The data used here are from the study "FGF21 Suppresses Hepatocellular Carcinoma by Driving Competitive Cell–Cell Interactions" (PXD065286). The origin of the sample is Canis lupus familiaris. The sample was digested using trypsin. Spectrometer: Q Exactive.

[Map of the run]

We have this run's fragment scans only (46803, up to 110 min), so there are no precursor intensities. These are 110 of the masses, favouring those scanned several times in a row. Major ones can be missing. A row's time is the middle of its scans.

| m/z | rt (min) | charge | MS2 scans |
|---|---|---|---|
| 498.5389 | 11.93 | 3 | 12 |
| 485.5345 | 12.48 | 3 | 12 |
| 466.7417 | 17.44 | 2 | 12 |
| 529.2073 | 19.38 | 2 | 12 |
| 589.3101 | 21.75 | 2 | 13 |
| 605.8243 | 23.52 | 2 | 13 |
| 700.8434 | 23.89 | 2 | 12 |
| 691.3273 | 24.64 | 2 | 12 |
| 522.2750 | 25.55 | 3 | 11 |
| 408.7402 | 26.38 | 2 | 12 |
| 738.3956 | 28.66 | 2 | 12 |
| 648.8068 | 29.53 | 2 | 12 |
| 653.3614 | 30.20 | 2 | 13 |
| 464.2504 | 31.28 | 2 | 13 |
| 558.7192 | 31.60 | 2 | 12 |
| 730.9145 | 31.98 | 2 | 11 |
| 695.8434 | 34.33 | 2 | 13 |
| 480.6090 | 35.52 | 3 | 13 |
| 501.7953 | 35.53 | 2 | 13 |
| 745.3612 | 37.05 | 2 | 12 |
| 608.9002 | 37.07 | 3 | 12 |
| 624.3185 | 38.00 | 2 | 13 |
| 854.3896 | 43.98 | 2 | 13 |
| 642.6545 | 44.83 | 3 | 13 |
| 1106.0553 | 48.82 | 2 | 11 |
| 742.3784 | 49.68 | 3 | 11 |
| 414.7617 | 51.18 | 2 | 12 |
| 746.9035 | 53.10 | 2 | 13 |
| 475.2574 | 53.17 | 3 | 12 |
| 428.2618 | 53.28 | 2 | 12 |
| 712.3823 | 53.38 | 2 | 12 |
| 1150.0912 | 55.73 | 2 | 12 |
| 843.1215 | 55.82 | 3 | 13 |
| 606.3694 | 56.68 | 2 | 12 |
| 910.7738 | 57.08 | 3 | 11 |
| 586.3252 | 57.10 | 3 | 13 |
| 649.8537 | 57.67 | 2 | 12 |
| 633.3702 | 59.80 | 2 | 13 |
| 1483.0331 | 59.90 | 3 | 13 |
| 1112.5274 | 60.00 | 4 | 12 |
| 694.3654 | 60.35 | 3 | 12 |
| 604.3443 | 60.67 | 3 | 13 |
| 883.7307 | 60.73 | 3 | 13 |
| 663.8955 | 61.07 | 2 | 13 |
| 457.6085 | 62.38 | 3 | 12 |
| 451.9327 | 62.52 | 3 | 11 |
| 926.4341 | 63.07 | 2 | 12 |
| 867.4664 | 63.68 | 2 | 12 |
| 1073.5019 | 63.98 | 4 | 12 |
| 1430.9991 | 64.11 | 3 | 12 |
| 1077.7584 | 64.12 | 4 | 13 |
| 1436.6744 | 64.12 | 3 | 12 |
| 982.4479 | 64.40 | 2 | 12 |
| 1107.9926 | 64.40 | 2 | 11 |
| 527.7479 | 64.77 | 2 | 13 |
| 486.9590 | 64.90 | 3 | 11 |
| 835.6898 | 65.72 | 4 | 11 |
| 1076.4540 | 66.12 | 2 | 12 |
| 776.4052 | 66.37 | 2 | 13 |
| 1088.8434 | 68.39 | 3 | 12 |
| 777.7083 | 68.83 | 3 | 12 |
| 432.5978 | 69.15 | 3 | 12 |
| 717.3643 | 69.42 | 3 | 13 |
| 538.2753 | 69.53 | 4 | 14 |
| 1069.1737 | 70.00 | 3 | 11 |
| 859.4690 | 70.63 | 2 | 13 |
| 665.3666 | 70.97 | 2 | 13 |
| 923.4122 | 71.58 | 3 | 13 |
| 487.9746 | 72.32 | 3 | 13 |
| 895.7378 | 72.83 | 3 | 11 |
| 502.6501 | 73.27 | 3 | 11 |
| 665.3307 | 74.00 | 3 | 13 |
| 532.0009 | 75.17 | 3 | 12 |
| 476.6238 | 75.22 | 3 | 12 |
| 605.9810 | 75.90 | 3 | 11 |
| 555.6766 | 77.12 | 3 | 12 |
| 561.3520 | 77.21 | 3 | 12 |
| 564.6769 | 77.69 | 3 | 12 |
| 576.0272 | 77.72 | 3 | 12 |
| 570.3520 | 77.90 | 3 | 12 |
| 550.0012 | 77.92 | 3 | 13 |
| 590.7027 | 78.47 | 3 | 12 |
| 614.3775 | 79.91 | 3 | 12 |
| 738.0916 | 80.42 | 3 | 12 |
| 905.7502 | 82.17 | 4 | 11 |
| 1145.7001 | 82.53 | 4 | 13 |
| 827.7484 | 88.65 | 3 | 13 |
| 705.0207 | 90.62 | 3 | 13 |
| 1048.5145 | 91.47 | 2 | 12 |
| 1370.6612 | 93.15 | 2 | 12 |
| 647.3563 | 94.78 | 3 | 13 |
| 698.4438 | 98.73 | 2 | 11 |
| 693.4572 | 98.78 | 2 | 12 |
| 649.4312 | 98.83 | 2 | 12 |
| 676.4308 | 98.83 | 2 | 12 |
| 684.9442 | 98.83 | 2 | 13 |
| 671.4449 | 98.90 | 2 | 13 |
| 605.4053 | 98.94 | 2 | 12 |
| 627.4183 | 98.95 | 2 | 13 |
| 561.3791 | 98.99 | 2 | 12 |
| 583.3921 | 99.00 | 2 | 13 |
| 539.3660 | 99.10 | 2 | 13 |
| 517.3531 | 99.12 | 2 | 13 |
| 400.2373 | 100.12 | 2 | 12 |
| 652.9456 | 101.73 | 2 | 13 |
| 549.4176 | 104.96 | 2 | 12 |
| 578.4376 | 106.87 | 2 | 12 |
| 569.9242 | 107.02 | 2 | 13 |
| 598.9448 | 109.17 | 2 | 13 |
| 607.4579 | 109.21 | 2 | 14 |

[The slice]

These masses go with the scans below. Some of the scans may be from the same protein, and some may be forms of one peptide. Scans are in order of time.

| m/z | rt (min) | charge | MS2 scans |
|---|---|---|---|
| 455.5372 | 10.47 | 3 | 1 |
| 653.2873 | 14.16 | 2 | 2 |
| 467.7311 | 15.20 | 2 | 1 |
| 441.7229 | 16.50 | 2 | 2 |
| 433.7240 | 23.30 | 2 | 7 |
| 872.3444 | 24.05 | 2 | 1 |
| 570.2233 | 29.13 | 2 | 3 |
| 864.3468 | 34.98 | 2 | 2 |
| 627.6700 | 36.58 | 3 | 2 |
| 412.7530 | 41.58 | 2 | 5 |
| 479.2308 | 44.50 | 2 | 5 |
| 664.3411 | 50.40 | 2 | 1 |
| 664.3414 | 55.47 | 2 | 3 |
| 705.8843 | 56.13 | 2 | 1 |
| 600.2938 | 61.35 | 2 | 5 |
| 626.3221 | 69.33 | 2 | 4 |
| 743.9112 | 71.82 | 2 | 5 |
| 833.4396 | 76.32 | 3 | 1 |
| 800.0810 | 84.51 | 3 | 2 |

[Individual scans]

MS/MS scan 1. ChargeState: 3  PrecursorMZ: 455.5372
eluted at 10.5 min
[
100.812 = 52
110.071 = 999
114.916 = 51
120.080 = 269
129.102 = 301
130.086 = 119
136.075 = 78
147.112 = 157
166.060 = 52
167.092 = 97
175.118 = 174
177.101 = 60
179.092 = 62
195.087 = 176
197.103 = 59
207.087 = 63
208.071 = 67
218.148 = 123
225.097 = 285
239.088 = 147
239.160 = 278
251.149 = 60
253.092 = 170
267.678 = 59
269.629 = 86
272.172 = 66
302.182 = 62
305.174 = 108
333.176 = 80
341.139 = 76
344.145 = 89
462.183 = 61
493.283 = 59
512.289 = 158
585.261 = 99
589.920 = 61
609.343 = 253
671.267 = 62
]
ID: SHHGFDVDHDAK (confidence 0.99)
Source protein: Annexin A13 (ANXA13, Q29471)
Peak assignments: imm. H at 110.071, imm. F at 120.080, y1-H2O at 129.102, y1-NH3 at 130.086, y1 at 147.112, y3(2+) at 167.092, internal-HG at 195.087, a2 at 197.103, b2-H2O at 207.087, y2 at 218.148, b2 at 225.097, internal-DH at 253.092, y3 at 333.176, b6(2+) at 341.139, b3-H2O at 344.145, y5 at 585.261

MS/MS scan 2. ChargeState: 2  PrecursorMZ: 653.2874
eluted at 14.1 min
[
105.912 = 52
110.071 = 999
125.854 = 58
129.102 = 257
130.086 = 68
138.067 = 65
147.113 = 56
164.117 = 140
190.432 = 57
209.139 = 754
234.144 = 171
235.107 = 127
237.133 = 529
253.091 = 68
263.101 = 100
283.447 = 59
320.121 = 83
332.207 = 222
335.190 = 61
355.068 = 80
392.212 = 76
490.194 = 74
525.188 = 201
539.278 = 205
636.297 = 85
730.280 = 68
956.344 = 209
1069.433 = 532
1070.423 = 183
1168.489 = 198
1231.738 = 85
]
ID: HVLTGSADNSC[+45.9877]R (confidence 0.90)
Source protein: Eukaryotic translation initiation factor 3 subunit I (EIF3I, A0A8P0ND02)
Peak assignments: imm. H at 110.071, a2 at 209.139, b2 at 237.133, b3-H2O at 332.207, y4 at 525.188, y9 at 956.344, y10 at 1069.433, y11 at 1168.489

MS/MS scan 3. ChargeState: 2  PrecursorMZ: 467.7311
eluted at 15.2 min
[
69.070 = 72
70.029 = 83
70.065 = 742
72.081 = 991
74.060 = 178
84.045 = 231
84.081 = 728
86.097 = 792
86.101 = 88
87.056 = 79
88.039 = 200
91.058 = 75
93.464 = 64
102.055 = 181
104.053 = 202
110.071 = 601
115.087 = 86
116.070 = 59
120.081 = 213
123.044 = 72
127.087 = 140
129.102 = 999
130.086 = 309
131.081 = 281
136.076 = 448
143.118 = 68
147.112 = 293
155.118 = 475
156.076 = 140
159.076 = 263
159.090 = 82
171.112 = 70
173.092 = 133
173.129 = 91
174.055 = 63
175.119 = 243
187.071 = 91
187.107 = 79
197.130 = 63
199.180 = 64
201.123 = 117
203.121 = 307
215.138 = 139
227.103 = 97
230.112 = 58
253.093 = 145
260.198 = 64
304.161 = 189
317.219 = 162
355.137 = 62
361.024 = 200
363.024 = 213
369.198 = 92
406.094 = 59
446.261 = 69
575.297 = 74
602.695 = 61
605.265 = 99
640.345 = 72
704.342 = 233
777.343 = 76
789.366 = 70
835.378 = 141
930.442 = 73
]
ID: VMEEEGLK (confidence 0.99)
Source protein: non-specific serine/threonine protein kinase (STK38, A0A8I3NBP1)
Peak assignments: imm. V at 72.081, imm. E-H2O at 84.045, imm. K-NH3 at 84.081, imm. L/I at 86.097, imm. E at 102.055, imm. M at 104.053, y1-H2O at 129.102, y1-NH3 at 130.086, y1 at 147.112, a2 at 203.121, y2 at 260.198, y3 at 317.219, y4 at 446.261, y5 at 575.297, y6 at 704.342, y7 at 835.378

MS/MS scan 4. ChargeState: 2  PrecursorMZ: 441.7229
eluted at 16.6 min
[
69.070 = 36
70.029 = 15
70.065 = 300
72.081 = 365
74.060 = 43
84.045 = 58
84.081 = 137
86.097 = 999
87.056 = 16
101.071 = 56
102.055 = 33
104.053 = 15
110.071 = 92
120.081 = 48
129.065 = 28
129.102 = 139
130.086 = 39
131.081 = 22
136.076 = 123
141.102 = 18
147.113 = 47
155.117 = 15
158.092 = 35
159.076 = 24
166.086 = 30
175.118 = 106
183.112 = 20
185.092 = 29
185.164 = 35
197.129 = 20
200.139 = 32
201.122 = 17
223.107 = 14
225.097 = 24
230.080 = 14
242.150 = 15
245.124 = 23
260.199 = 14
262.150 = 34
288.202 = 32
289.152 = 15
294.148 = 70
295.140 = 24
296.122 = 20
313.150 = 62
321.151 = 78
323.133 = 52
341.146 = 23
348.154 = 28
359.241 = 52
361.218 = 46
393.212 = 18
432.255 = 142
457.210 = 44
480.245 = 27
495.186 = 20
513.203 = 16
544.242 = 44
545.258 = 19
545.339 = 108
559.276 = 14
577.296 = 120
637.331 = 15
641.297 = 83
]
ID: GAIPSYM[Oxidation]K (confidence 0.99)
Source protein: non-specific serine/threonine protein kinase (STK38, A0A8I3NBP1)
Peak assignments: imm. P at 70.065, imm. K-NH3 at 84.081, imm. L/I at 86.097, a2 at 101.071, imm. M at 104.053, b2 at 129.065, y1-H2O at 129.102, y1-NH3 at 130.086, imm. Y at 136.076, y1 at 147.113, internal-PS at 185.092, b3 at 242.150, y5-CH4SO(2+) at 289.152, y2 at 294.148, y5(2+) at 321.151, internal-PSY at 348.154, y3-CH4SO at 393.212, y3 at 457.210, y4-CH4SO at 480.245, y4 at 544.242, y5-CH4SO at 577.296, y5 at 641.297

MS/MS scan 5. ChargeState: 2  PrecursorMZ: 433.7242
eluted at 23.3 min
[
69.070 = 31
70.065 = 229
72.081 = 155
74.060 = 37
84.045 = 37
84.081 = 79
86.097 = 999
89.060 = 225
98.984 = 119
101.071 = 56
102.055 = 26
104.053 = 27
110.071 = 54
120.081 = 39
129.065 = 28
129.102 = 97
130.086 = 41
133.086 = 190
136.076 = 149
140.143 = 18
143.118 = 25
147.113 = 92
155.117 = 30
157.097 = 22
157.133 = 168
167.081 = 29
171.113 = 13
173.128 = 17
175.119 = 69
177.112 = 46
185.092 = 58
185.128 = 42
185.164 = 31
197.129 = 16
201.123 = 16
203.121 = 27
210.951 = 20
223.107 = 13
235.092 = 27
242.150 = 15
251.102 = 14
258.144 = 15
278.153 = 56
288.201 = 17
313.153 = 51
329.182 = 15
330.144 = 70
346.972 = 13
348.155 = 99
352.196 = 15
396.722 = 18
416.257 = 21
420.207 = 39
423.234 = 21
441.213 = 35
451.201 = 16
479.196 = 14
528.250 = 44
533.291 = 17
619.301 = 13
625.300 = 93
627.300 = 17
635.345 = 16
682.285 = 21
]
Relative to scan 4, this peptide measures about 16.00 Da lighter. Shared peaks include scan 4's b2, b3 and y1. Moved by the same mass, divided by the ion's charge: scan 4's y2 to 278.153, y3 to 441.213, y4 to 528.250, y5 to 625.300, y5(2+) to 313.153.
ID: GAIPSYMK (confidence 0.99)
Source protein: non-specific serine/threonine protein kinase (STK38, A0A8I3NBP1)
Peak assignments: imm. P at 70.065, imm. K-NH3 at 84.081, imm. L/I at 86.097, a2 at 101.071, imm. M at 104.053, b2 at 129.065, y1-H2O at 129.102, y1-NH3 at 130.086, imm. Y at 136.076, y1 at 147.113, internal-PS-CO at 157.097, internal-AI-CO at 157.133, internal-PS-H2O at 167.081, internal-PS at 185.092, internal-AI at 185.128, internal-SY-CO at 223.107, b3 at 242.150, internal-SY at 251.102, y2 at 278.153, y5(2+) at 313.153, internal-PSY-H2O at 330.144, internal-PSY at 348.155, y3 at 441.213, internal-PSYM at 479.196, y4 at 528.250, y5 at 625.300

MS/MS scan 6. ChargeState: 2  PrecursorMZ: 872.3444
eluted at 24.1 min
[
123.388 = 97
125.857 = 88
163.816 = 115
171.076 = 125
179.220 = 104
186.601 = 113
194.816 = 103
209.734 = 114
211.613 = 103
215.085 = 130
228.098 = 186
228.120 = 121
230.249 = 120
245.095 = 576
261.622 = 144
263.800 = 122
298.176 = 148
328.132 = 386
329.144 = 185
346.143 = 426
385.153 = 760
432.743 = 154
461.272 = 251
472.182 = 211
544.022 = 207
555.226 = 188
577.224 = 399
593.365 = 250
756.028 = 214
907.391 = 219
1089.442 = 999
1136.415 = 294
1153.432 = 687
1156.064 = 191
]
ID: [+42.0106]-AMTGSTPC[+45.9877]SSM[+15.9949]SNHTK (confidence 0.90)
Source protein: non-specific serine/threonine protein kinase (STK38, A0A8I3NBP1)
Peak assignments: b2 at 245.095, b3-H2O at 328.132, b3 at 346.143, b4-H2O at 385.153, b5-H2O at 472.182, y10(2+) at 577.224, y8 at 907.391, y10-CH4SO at 1089.442, y10-NH3 at 1136.415, y10 at 1153.432

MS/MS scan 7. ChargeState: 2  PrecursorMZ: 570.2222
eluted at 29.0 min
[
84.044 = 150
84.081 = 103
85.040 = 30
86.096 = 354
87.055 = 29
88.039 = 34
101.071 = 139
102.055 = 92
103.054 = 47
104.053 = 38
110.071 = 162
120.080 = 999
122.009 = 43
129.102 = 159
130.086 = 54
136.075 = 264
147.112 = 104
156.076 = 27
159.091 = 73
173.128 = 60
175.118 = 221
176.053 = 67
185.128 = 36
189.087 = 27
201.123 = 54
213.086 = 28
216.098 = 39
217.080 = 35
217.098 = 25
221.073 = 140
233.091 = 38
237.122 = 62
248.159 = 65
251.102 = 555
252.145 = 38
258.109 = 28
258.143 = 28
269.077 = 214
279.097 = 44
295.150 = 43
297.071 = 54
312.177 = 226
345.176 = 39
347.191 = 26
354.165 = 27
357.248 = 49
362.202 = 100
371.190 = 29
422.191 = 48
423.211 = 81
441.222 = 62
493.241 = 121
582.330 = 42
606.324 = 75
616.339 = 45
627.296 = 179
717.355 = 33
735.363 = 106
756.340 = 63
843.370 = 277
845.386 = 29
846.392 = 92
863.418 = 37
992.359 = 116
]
ID: FC[+45.9877]SEWEHR (confidence 0.90)
Source protein: non-specific serine/threonine protein kinase (STK38, A0A8I3NBP1)
Peak assignments: imm. E-H2O at 84.044, imm. E at 102.055, imm. H at 110.071, imm. F at 120.080, imm. W at 159.091, y1 at 175.118, internal-SE-CO at 189.087, internal-SE at 217.080, a2 at 269.077, y2-NH3 at 295.150, b2 at 297.071, y2 at 312.177, y6(2+) at 422.191, y3-H2O at 423.211, y3 at 441.222, y4 at 627.296, y5 at 756.340, y6 at 843.370, y7 at 992.359

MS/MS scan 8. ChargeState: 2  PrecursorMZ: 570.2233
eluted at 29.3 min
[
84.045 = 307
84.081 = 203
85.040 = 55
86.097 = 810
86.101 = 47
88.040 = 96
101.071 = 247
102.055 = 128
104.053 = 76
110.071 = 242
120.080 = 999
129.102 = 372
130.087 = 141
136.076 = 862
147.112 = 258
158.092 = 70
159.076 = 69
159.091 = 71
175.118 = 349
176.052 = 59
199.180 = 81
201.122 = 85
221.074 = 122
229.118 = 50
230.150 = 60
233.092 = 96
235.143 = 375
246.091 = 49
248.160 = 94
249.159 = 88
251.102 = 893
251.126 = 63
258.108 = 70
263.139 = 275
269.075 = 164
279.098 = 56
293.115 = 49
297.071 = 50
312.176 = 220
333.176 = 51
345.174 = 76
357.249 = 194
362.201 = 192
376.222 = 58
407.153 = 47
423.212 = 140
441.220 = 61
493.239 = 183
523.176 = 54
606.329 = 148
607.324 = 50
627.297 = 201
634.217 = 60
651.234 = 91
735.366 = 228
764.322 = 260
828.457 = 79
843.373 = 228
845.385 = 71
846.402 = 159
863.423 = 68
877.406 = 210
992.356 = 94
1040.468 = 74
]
The same precursor as scan 7 and at about the same time. Recurring here: that scan's b2, y1, y2, y3, y4 and y6.
ID: FC[+45.9877]SEWEHR (confidence 0.90)
Source protein: non-specific serine/threonine protein kinase (STK38, A0A8I3NBP1)
Peak assignments: imm. E-H2O at 84.045, imm. E at 102.055, imm. H at 110.071, imm. F at 120.080, y1-NH3 at 158.092, imm. W at 159.091, y1 at 175.118, a2 at 269.075, b2 at 297.071, y2 at 312.176, y3-H2O at 423.212, y3 at 441.220, y4 at 627.297, y6 at 843.373

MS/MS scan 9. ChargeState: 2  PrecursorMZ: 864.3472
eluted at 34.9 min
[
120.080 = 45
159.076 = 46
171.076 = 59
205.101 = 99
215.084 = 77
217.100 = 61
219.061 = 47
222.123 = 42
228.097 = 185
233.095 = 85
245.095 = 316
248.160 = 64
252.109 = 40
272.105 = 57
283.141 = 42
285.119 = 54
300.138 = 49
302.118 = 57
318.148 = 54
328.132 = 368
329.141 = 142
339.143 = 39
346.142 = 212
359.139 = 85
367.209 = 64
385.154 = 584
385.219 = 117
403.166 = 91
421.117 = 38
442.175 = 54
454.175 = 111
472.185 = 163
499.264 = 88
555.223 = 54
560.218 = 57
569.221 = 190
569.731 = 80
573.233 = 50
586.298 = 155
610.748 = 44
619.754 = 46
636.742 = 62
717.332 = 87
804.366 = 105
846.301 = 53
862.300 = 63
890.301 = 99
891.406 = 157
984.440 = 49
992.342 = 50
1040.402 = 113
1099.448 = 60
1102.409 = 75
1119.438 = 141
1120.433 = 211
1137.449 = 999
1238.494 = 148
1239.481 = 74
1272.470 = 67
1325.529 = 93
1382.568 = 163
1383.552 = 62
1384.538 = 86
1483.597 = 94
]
Against scan 6, this peptide measures about 15.99 Da lighter. The peaks in common include that scan's b2 and b3. Shifted by that mass, divided by the ion's charge: scan 6's y8 to 891.406, y10 to 1137.449, y10(2+) to 569.221.
ID: [+42.0106]-AMTGSTPC[+45.9877]SSMSNHTK (confidence 0.90)
Source protein: non-specific serine/threonine protein kinase (STK38, A0A8I3NBP1)
Peak assignments: internal-TG at 159.076, internal-MT-CO at 205.101, internal-MT-H2O at 215.084, a2 at 217.100, internal-MT at 233.095, b2 at 245.095, y2 at 248.160, internal-NH at 252.109, a3 at 318.148, b3-H2O at 328.132, internal-SNH at 339.143, b3 at 346.142, y3-H2O at 367.209, b4-H2O at 385.154, y3 at 385.219, b4 at 403.166, b5-H2O at 472.185, y4 at 499.264, y10-H2O(2+) at 560.218, y10(2+) at 569.221, b6-H2O at 573.233, y5 at 586.298, y11-H2O(2+) at 610.748, y11(2+) at 619.754, y6 at 717.332, y7 at 804.366, y8 at 891.406, y9 at 1040.402, y10-H2O at 1119.438, y10-NH3 at 1120.433, y10 at 1137.449, y11 at 1238.494, y12 at 1325.529, y13 at 1382.568, y14 at 1483.597

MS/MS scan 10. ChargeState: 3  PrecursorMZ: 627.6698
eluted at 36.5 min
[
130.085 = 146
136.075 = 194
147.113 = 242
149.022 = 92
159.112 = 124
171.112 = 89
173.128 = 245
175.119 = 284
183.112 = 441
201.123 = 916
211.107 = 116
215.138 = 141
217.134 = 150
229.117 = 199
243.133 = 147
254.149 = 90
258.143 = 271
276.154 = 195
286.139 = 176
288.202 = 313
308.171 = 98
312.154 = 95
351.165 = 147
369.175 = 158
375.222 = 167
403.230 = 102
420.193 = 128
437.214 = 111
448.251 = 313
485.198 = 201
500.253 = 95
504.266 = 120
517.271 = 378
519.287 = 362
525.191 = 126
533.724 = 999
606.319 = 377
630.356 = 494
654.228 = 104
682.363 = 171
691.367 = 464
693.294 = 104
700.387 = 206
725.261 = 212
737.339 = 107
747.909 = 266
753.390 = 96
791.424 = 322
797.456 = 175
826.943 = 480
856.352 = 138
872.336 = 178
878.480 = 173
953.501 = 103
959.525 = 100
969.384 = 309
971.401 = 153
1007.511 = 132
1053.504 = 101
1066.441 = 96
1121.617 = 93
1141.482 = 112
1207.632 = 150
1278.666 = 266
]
ID: EVASLEGERPLPVEVEK (confidence 0.99)
Source protein: PWWP domain-containing protein (A0A8C0Z1L4)
Peak assignments: y1-NH3 at 130.085, y1 at 147.113, a2 at 201.123, b2-H2O at 211.107, b2 at 229.117, y2-H2O at 258.143, y2 at 276.154, b4-H2O at 369.175, y3 at 375.222, y4 at 504.266, y12-H2O(2+) at 682.363, y12(2+) at 691.367, y6 at 700.387, y13(2+) at 747.909, y14(2+) at 791.424, y15(2+) at 826.943, b12 at 1278.666

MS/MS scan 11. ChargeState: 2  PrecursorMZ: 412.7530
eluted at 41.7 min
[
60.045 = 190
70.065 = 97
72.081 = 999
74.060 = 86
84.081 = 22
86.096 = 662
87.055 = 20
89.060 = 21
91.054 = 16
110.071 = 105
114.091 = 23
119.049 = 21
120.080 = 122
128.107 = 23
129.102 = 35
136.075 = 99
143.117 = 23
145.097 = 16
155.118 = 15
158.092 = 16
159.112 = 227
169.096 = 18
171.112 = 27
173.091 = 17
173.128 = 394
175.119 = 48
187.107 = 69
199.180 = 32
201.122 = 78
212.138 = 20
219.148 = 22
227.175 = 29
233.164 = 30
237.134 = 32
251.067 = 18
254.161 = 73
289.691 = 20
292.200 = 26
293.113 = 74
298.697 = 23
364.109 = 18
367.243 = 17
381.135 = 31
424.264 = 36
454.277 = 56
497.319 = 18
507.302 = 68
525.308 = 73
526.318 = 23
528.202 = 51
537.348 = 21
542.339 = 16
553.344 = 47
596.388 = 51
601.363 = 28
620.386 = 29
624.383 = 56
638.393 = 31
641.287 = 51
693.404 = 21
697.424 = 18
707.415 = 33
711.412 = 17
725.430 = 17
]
ID: unidentified

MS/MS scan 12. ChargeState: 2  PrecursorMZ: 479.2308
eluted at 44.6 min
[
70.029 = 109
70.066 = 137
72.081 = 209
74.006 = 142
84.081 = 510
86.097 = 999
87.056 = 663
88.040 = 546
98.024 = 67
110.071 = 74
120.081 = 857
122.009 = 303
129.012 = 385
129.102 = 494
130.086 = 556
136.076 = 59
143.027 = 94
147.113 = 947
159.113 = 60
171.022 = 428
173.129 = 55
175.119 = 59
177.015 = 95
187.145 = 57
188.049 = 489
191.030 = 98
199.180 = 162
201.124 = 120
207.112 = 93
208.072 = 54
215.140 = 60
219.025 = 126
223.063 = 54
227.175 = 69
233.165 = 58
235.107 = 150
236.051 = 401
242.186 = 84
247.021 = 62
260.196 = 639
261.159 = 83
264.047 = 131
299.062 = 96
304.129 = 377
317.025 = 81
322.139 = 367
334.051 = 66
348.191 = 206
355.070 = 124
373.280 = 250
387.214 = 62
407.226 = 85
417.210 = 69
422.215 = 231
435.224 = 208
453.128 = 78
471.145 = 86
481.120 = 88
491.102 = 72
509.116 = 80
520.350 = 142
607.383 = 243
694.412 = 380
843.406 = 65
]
ID: NC[+45.9877]SSFLIK (confidence 0.90)
Source protein: Large ribosomal subunit protein eL28 (A0A8C0QFX3)
Peak assignments: imm. K-NH3 at 84.081, imm. L/I at 86.097, a1 at 87.056, imm. F at 120.081, y1-H2O at 129.102, y1-NH3 at 130.086, y1 at 147.113, internal-LI-CO at 199.180, internal-SF-CO at 207.112, internal-LI at 227.175, internal-FL-CO at 233.165, internal-SF at 235.107, a2 at 236.051, y2-H2O at 242.186, b2-NH3 at 247.021, y2 at 260.196, internal-FL at 261.159, b2 at 264.047, internal-SSF-H2O at 304.129, internal-SSF at 322.139, b3-NH3 at 334.051, internal-SFL at 348.191, y3 at 373.280, y7(2+) at 422.215, internal-SSFL at 435.224, y4 at 520.350, y5 at 607.383, y6 at 694.412, y7 at 843.406

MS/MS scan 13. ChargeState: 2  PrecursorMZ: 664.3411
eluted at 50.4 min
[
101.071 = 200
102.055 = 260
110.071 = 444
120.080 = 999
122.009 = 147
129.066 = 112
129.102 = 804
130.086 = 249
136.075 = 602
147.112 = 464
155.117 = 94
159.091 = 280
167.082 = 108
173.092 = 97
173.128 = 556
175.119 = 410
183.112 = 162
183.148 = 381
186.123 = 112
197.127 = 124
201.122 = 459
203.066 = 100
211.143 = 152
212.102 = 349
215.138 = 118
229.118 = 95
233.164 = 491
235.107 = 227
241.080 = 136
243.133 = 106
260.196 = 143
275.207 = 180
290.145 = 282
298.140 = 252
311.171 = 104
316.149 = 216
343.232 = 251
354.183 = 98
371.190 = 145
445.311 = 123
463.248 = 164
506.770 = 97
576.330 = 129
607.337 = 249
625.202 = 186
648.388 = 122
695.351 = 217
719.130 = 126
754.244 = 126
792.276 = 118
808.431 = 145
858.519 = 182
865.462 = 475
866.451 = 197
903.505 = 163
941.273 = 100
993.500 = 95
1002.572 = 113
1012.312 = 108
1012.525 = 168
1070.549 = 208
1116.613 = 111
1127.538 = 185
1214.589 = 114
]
ID: LSDFGLC[+45.9877]TGLKK (confidence 0.90)
Source protein: non-specific serine/threonine protein kinase (STK38, A0A8I3NBP1)
Peak assignments: imm. F at 120.080, y1-H2O at 129.102, y1-NH3 at 130.086, y1 at 147.112, a2 at 173.128, b2-H2O at 183.112, b2 at 201.122, y2 at 275.207, b3-H2O at 298.140, b3 at 316.149, y4 at 445.311, y9(2+) at 506.770, y6 at 695.351, y7 at 808.431, y8 at 865.462, y9 at 1012.525, y10 at 1127.538, y11 at 1214.589

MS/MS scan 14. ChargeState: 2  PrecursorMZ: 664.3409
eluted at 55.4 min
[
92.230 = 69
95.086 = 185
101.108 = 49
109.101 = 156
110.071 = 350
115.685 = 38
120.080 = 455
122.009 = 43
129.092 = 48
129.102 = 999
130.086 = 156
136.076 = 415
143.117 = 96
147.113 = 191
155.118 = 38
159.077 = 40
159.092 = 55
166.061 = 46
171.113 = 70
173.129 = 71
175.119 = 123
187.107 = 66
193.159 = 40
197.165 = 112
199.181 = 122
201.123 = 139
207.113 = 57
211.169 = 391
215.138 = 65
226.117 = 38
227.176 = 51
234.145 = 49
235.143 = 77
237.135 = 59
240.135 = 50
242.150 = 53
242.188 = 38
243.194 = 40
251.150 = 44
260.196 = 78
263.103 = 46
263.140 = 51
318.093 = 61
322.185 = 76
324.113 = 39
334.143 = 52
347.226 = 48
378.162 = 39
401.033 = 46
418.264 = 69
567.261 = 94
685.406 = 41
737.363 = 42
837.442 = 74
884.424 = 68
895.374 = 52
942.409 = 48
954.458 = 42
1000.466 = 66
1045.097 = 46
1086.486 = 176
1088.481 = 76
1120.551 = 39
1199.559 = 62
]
ID: KLSDFGLC[+45.9877]TGLK (confidence 0.90)
Source protein: non-specific serine/threonine protein kinase (STK38, A0A8I3NBP1)
Peak assignments: a1 at 101.108, imm. F at 120.080, y1-H2O at 129.102, y1-NH3 at 130.086, y1 at 147.113, b2 at 242.188, y2 at 260.196, y4 at 418.264, y5 at 567.261, y7 at 737.363, y8 at 884.424, y10 at 1086.486, y11 at 1199.559

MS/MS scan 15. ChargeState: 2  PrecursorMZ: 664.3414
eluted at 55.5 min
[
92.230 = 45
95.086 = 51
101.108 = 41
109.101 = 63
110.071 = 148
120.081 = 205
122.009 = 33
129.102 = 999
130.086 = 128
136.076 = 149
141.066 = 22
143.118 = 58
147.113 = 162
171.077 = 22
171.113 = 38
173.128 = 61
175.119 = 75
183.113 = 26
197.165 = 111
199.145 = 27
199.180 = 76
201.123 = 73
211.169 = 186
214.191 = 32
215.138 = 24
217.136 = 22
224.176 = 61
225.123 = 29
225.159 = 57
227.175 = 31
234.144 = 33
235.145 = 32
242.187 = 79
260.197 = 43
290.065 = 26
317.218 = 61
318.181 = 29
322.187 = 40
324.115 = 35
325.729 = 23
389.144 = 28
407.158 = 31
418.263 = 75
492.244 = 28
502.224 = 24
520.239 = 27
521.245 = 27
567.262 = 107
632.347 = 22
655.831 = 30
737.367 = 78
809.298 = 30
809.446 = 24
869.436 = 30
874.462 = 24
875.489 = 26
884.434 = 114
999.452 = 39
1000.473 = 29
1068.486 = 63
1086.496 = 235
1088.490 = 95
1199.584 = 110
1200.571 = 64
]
The same precursor as scan 14 and at about the same time. Shared peaks include that scan's y1, y2, y4, y5, y7, y8, y10 and y11.
ID: KLSDFGLC[+45.9877]TGLK (confidence 0.90)
Source protein: non-specific serine/threonine protein kinase (STK38, A0A8I3NBP1)
Peak assignments: a1 at 101.108, imm. F at 120.081, y1-H2O at 129.102, y1-NH3 at 130.086, y1 at 147.113, a2 at 214.191, b2-H2O at 224.176, b2-NH3 at 225.159, b2 at 242.187, y2 at 260.197, y3 at 317.218, internal-FGL at 318.181, internal-SDFG at 407.158, y4 at 418.263, y5 at 567.262, p-NH3(2+) at 655.831, y7 at 737.367, y8 at 884.434, y9 at 999.452, b10 at 1068.486, y10 at 1086.496, y11 at 1199.584

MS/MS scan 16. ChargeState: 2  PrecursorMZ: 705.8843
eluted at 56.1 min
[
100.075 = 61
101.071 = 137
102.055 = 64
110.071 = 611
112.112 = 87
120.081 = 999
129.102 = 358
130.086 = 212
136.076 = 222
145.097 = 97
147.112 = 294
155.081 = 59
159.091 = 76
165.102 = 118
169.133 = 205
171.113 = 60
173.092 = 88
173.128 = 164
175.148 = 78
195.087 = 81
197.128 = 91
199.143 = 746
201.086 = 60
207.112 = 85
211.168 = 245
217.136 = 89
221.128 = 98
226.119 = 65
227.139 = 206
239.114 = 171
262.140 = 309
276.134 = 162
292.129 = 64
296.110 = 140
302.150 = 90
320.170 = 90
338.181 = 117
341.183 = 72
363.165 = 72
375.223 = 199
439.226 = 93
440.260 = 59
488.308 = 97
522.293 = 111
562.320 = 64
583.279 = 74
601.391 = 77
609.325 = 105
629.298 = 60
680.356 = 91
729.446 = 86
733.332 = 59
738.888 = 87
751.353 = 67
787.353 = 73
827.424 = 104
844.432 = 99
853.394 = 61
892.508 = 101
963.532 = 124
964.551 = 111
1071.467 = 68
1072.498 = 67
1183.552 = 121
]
ID: ATFQAYQILIDK (confidence 0.99)
Source protein: Annexin A13 (ANXA13, Q29471)
Peak assignments: imm. Q at 101.071, imm. F at 120.081, y1-H2O at 129.102, y1-NH3 at 130.086, imm. Y at 136.076, a2 at 145.097, y1 at 147.112, b2-H2O at 155.081, b2 at 173.092, y2 at 262.140, b3-H2O at 302.150, internal-QAY at 363.165, y3 at 375.223, y4 at 488.308, y5 at 601.391, y6 at 729.446, y7 at 892.508, y8 at 963.532

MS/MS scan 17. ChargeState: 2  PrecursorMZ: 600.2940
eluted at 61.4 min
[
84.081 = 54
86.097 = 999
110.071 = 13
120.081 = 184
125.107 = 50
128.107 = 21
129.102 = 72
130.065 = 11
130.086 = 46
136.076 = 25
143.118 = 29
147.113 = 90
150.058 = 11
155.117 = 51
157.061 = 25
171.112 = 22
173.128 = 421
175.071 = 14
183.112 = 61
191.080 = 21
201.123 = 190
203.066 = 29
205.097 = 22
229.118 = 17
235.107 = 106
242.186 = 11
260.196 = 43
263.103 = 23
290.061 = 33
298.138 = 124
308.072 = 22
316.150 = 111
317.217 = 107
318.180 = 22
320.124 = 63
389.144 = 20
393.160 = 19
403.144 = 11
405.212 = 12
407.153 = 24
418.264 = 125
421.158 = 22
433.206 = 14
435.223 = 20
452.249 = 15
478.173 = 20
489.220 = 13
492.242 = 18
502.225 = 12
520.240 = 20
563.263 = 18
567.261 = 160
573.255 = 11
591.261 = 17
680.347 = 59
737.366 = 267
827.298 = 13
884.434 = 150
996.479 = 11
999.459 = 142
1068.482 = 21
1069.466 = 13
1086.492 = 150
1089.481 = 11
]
Against scan 14, this peptide measures about 128.09 Da lighter. Recurring here: that scan's y1, y2, y4, y5, y7, y8 and y10.
ID: LSDFGLC[+45.9877]TGLK (confidence 0.90)
Source protein: non-specific serine/threonine protein kinase (STK38, A0A8I3NBP1)
Peak assignments: imm. K-NH3 at 84.081, imm. L/I at 86.097, imm. F at 120.081, y1-H2O at 129.102, y1-NH3 at 130.086, internal-GL-CO at 143.118, y1 at 147.113, internal-GL at 171.112, a2 at 173.128, internal-SD-CO at 175.071, b2-H2O at 183.112, b2 at 201.123, internal-SD at 203.066, internal-FG at 205.097, internal-DF-CO at 235.107, y2-H2O at 242.186, y2 at 260.196, internal-DF at 263.103, internal-C[+45.9877]TG-H2O at 290.061, b3-H2O at 298.138, internal-C[+45.9877]TG at 308.072, b3 at 316.150, y3 at 317.217, internal-FGL at 318.180, internal-DFG at 320.124, internal-SDFG at 407.153, y4 at 418.264, internal-GLC[+45.9877]T at 421.158, internal-DFGL at 433.206, a5 at 492.242, b5-H2O at 502.225, b5 at 520.240, y5 at 567.261, y6 at 680.347, y7 at 737.366, y8 at 884.434, y9 at 999.459, y10-H2O at 1068.482, y10-NH3 at 1069.466, y10 at 1086.492

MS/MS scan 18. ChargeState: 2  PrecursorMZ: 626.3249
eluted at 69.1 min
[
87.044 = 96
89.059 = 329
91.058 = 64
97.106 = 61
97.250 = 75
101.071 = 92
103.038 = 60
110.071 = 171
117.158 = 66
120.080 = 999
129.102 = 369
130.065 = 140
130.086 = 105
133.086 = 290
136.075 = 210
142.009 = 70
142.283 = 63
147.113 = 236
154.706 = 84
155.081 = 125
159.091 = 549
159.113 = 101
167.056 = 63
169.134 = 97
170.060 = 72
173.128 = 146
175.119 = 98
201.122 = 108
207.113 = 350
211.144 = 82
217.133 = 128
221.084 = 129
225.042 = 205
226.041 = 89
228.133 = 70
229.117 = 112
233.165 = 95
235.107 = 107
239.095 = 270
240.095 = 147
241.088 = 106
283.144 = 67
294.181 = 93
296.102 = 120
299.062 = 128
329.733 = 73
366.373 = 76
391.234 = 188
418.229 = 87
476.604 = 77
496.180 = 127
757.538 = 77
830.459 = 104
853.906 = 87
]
ID: no peptide assigned

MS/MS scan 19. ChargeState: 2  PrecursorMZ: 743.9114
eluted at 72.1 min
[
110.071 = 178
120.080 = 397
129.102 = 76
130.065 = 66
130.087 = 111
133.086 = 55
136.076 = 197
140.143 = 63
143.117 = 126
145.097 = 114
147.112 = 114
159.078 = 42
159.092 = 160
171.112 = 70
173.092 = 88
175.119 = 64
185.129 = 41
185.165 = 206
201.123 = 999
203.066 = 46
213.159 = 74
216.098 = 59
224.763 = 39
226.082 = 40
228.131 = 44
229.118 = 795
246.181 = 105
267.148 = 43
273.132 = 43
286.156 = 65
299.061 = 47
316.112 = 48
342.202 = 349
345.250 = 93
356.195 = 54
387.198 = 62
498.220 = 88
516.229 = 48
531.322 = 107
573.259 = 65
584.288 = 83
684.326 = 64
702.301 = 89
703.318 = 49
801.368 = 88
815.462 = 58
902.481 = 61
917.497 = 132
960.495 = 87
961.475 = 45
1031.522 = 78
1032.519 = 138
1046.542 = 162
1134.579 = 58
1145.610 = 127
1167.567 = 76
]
ID: DILVEADSLWVVK (confidence 0.99)
Source protein: non-specific serine/threonine protein kinase (STK38, A0A8I3NBP1)
Peak assignments: y1-H2O at 129.102, y1-NH3 at 130.087, y1 at 147.112, imm. W at 159.092, internal-LV-CO at 185.165, a2 at 201.123, internal-DS at 203.066, internal-LV at 213.159, b2 at 229.118, y2 at 246.181, internal-WV at 286.156, internal-EAD at 316.112, b3 at 342.202, y3 at 345.250, y4 at 531.322, y8 at 917.497, y9 at 1046.542, y10 at 1145.610

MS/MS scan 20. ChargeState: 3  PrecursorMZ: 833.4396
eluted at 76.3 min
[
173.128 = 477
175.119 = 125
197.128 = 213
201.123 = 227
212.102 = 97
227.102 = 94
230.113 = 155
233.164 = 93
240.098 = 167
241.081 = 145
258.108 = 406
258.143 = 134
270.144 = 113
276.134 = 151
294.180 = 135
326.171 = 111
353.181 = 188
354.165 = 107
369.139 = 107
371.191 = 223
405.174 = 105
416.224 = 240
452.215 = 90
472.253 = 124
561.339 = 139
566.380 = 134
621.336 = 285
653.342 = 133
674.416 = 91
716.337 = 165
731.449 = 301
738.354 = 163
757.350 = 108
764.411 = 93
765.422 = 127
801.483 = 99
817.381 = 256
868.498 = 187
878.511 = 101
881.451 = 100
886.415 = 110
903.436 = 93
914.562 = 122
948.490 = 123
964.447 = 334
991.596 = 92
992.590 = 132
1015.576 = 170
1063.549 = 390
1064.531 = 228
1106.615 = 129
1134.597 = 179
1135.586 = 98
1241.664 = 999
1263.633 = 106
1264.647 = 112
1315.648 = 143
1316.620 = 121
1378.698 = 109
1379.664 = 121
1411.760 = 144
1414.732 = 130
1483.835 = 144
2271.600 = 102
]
ID: QEIFQEQLAAVPEFHGLGPLFK (confidence 0.99)
Source protein: Coatomer subunit gamma (COPG1, A0A8C0Z7D6)
Peak assignments: a2 at 230.113, b2-H2O at 240.098, b2-NH3 at 241.081, b2 at 258.108, y2 at 294.180, internal-VPE at 326.171, b3-H2O at 353.181, b3-NH3 at 354.165, b3 at 371.191, internal-FQE at 405.174, y5 at 561.339, y11(2+) at 621.336, y6 at 674.416, y7 at 731.449, b6-H2O at 757.350, y8 at 868.498, b7 at 903.436, y9 at 1015.576, y11 at 1241.664, y13 at 1411.760

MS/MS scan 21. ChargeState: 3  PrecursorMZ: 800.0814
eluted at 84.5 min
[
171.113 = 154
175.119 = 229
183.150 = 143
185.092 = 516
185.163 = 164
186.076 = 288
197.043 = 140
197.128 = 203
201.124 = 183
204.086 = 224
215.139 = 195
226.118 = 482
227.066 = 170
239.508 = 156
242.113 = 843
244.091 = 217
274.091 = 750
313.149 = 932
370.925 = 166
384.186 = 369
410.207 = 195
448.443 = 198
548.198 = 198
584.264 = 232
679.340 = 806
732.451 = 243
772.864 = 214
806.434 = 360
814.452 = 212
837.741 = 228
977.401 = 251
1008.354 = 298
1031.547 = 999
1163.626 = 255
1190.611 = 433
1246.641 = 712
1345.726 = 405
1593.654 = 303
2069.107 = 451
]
ID: [Acetyl]-AAGAAEAAAVVEVGSAPQFEELLR (confidence 0.90)
Source protein: Glutaredoxin 3 (GLRX3, A0A8I3SBI2)
Peak assignments: internal-AV at 171.113, y1 at 175.119, b2 at 185.092, internal-PQ at 226.118, b3 at 242.113, b4 at 313.149, b5 at 384.186, b7 at 584.264, y6 at 806.434, y8 at 1031.547, y11 at 1246.641

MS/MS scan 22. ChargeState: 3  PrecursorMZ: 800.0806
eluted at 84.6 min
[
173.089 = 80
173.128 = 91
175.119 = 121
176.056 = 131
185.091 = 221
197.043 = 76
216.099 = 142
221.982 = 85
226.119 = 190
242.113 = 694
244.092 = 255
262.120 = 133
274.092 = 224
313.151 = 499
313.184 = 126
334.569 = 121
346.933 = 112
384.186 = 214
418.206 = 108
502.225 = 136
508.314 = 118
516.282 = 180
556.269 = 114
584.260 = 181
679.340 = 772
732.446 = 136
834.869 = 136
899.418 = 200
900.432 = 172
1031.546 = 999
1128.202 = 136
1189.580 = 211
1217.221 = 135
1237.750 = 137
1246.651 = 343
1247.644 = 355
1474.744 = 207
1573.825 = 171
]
The same precursor as scan 21 and at about the same time. The peaks in common include that scan's b2, b3, b4, b5, b7, y1, y8 and y11.
ID: [Acetyl]-AAGAAEAAAVVEVGSAPQFEELLR (confidence 0.90)
Source protein: Glutaredoxin 3 (GLRX3, A0A8I3SBI2)
Peak assignments: y1 at 175.119, b2 at 185.091, internal-GSA at 216.099, internal-PQ at 226.119, b3 at 242.113, b4 at 313.151, internal-AAAV at 313.184, b5 at 384.186, y8(2+) at 516.282, a7 at 556.269, b7 at 584.260, y8 at 1031.546, y11 at 1246.651, y11 isotope at 1247.644, y13 at 1474.744, y14 at 1573.825

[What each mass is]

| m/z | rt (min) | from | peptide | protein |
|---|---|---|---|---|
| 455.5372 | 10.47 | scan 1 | SHHGFDVDHDAK | ANXA13 |
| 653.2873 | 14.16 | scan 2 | HVLTGSADNSC[+45.9877]R | EIF3I |
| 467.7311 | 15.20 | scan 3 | VMEEEGLK | STK38 |
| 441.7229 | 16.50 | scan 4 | GAIPSYM[Oxidation]K | STK38 |
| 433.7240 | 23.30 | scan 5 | GAIPSYMK | STK38 |
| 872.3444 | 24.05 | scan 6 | [+42.0106]-AMTGSTPC[+45.9877]SSM[+15.9949]SNHTK | STK38 |
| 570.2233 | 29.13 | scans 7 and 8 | FC[+45.9877]SEWEHR | STK38 |
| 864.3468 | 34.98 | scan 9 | [+42.0106]-AMTGSTPC[+45.9877]SSMSNHTK | STK38 |
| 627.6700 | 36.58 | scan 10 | EVASLEGERPLPVEVEK | PWWP domain-containing protein (A0A8C0Z1L4) |
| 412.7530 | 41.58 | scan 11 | unknown | - |
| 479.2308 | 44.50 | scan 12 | NC[+45.9877]SSFLIK | Large ribosomal subunit protein eL28 (A0A8C0QFX3) |
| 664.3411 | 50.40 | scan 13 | LSDFGLC[+45.9877]TGLKK | STK38 |
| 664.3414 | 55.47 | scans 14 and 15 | KLSDFGLC[+45.9877]TGLK | STK38 |
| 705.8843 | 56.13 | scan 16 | ATFQAYQILIDK | ANXA13 |
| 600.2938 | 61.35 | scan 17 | LSDFGLC[+45.9877]TGLK | STK38 |
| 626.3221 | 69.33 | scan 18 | unknown | - |
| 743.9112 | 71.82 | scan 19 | DILVEADSLWVVK | STK38 |
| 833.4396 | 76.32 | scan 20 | QEIFQEQLAAVPEFHGLGPLFK | COPG1 |
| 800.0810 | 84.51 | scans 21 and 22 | [Acetyl]-AAGAAEAAAVVEVGSAPQFEELLR | GLRX3 |

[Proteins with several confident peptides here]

- Scans 1 and 16: 2 peptides of Annexin A13 (ANXA13, Q29471). These scans cover residues 10-21 and 207-218 of its 316 residues.
- Scans 3, 4, 5, 6, 7, 8, 9, 13, 14, 15, 17 and 19: 8 peptides of non-specific serine/threonine protein kinase (STK38, A0A8I3NBP1). These scans cover residues 123-138, 172-179, 260-272, 348-360, 481-488 and 576-583 of its 586 residues.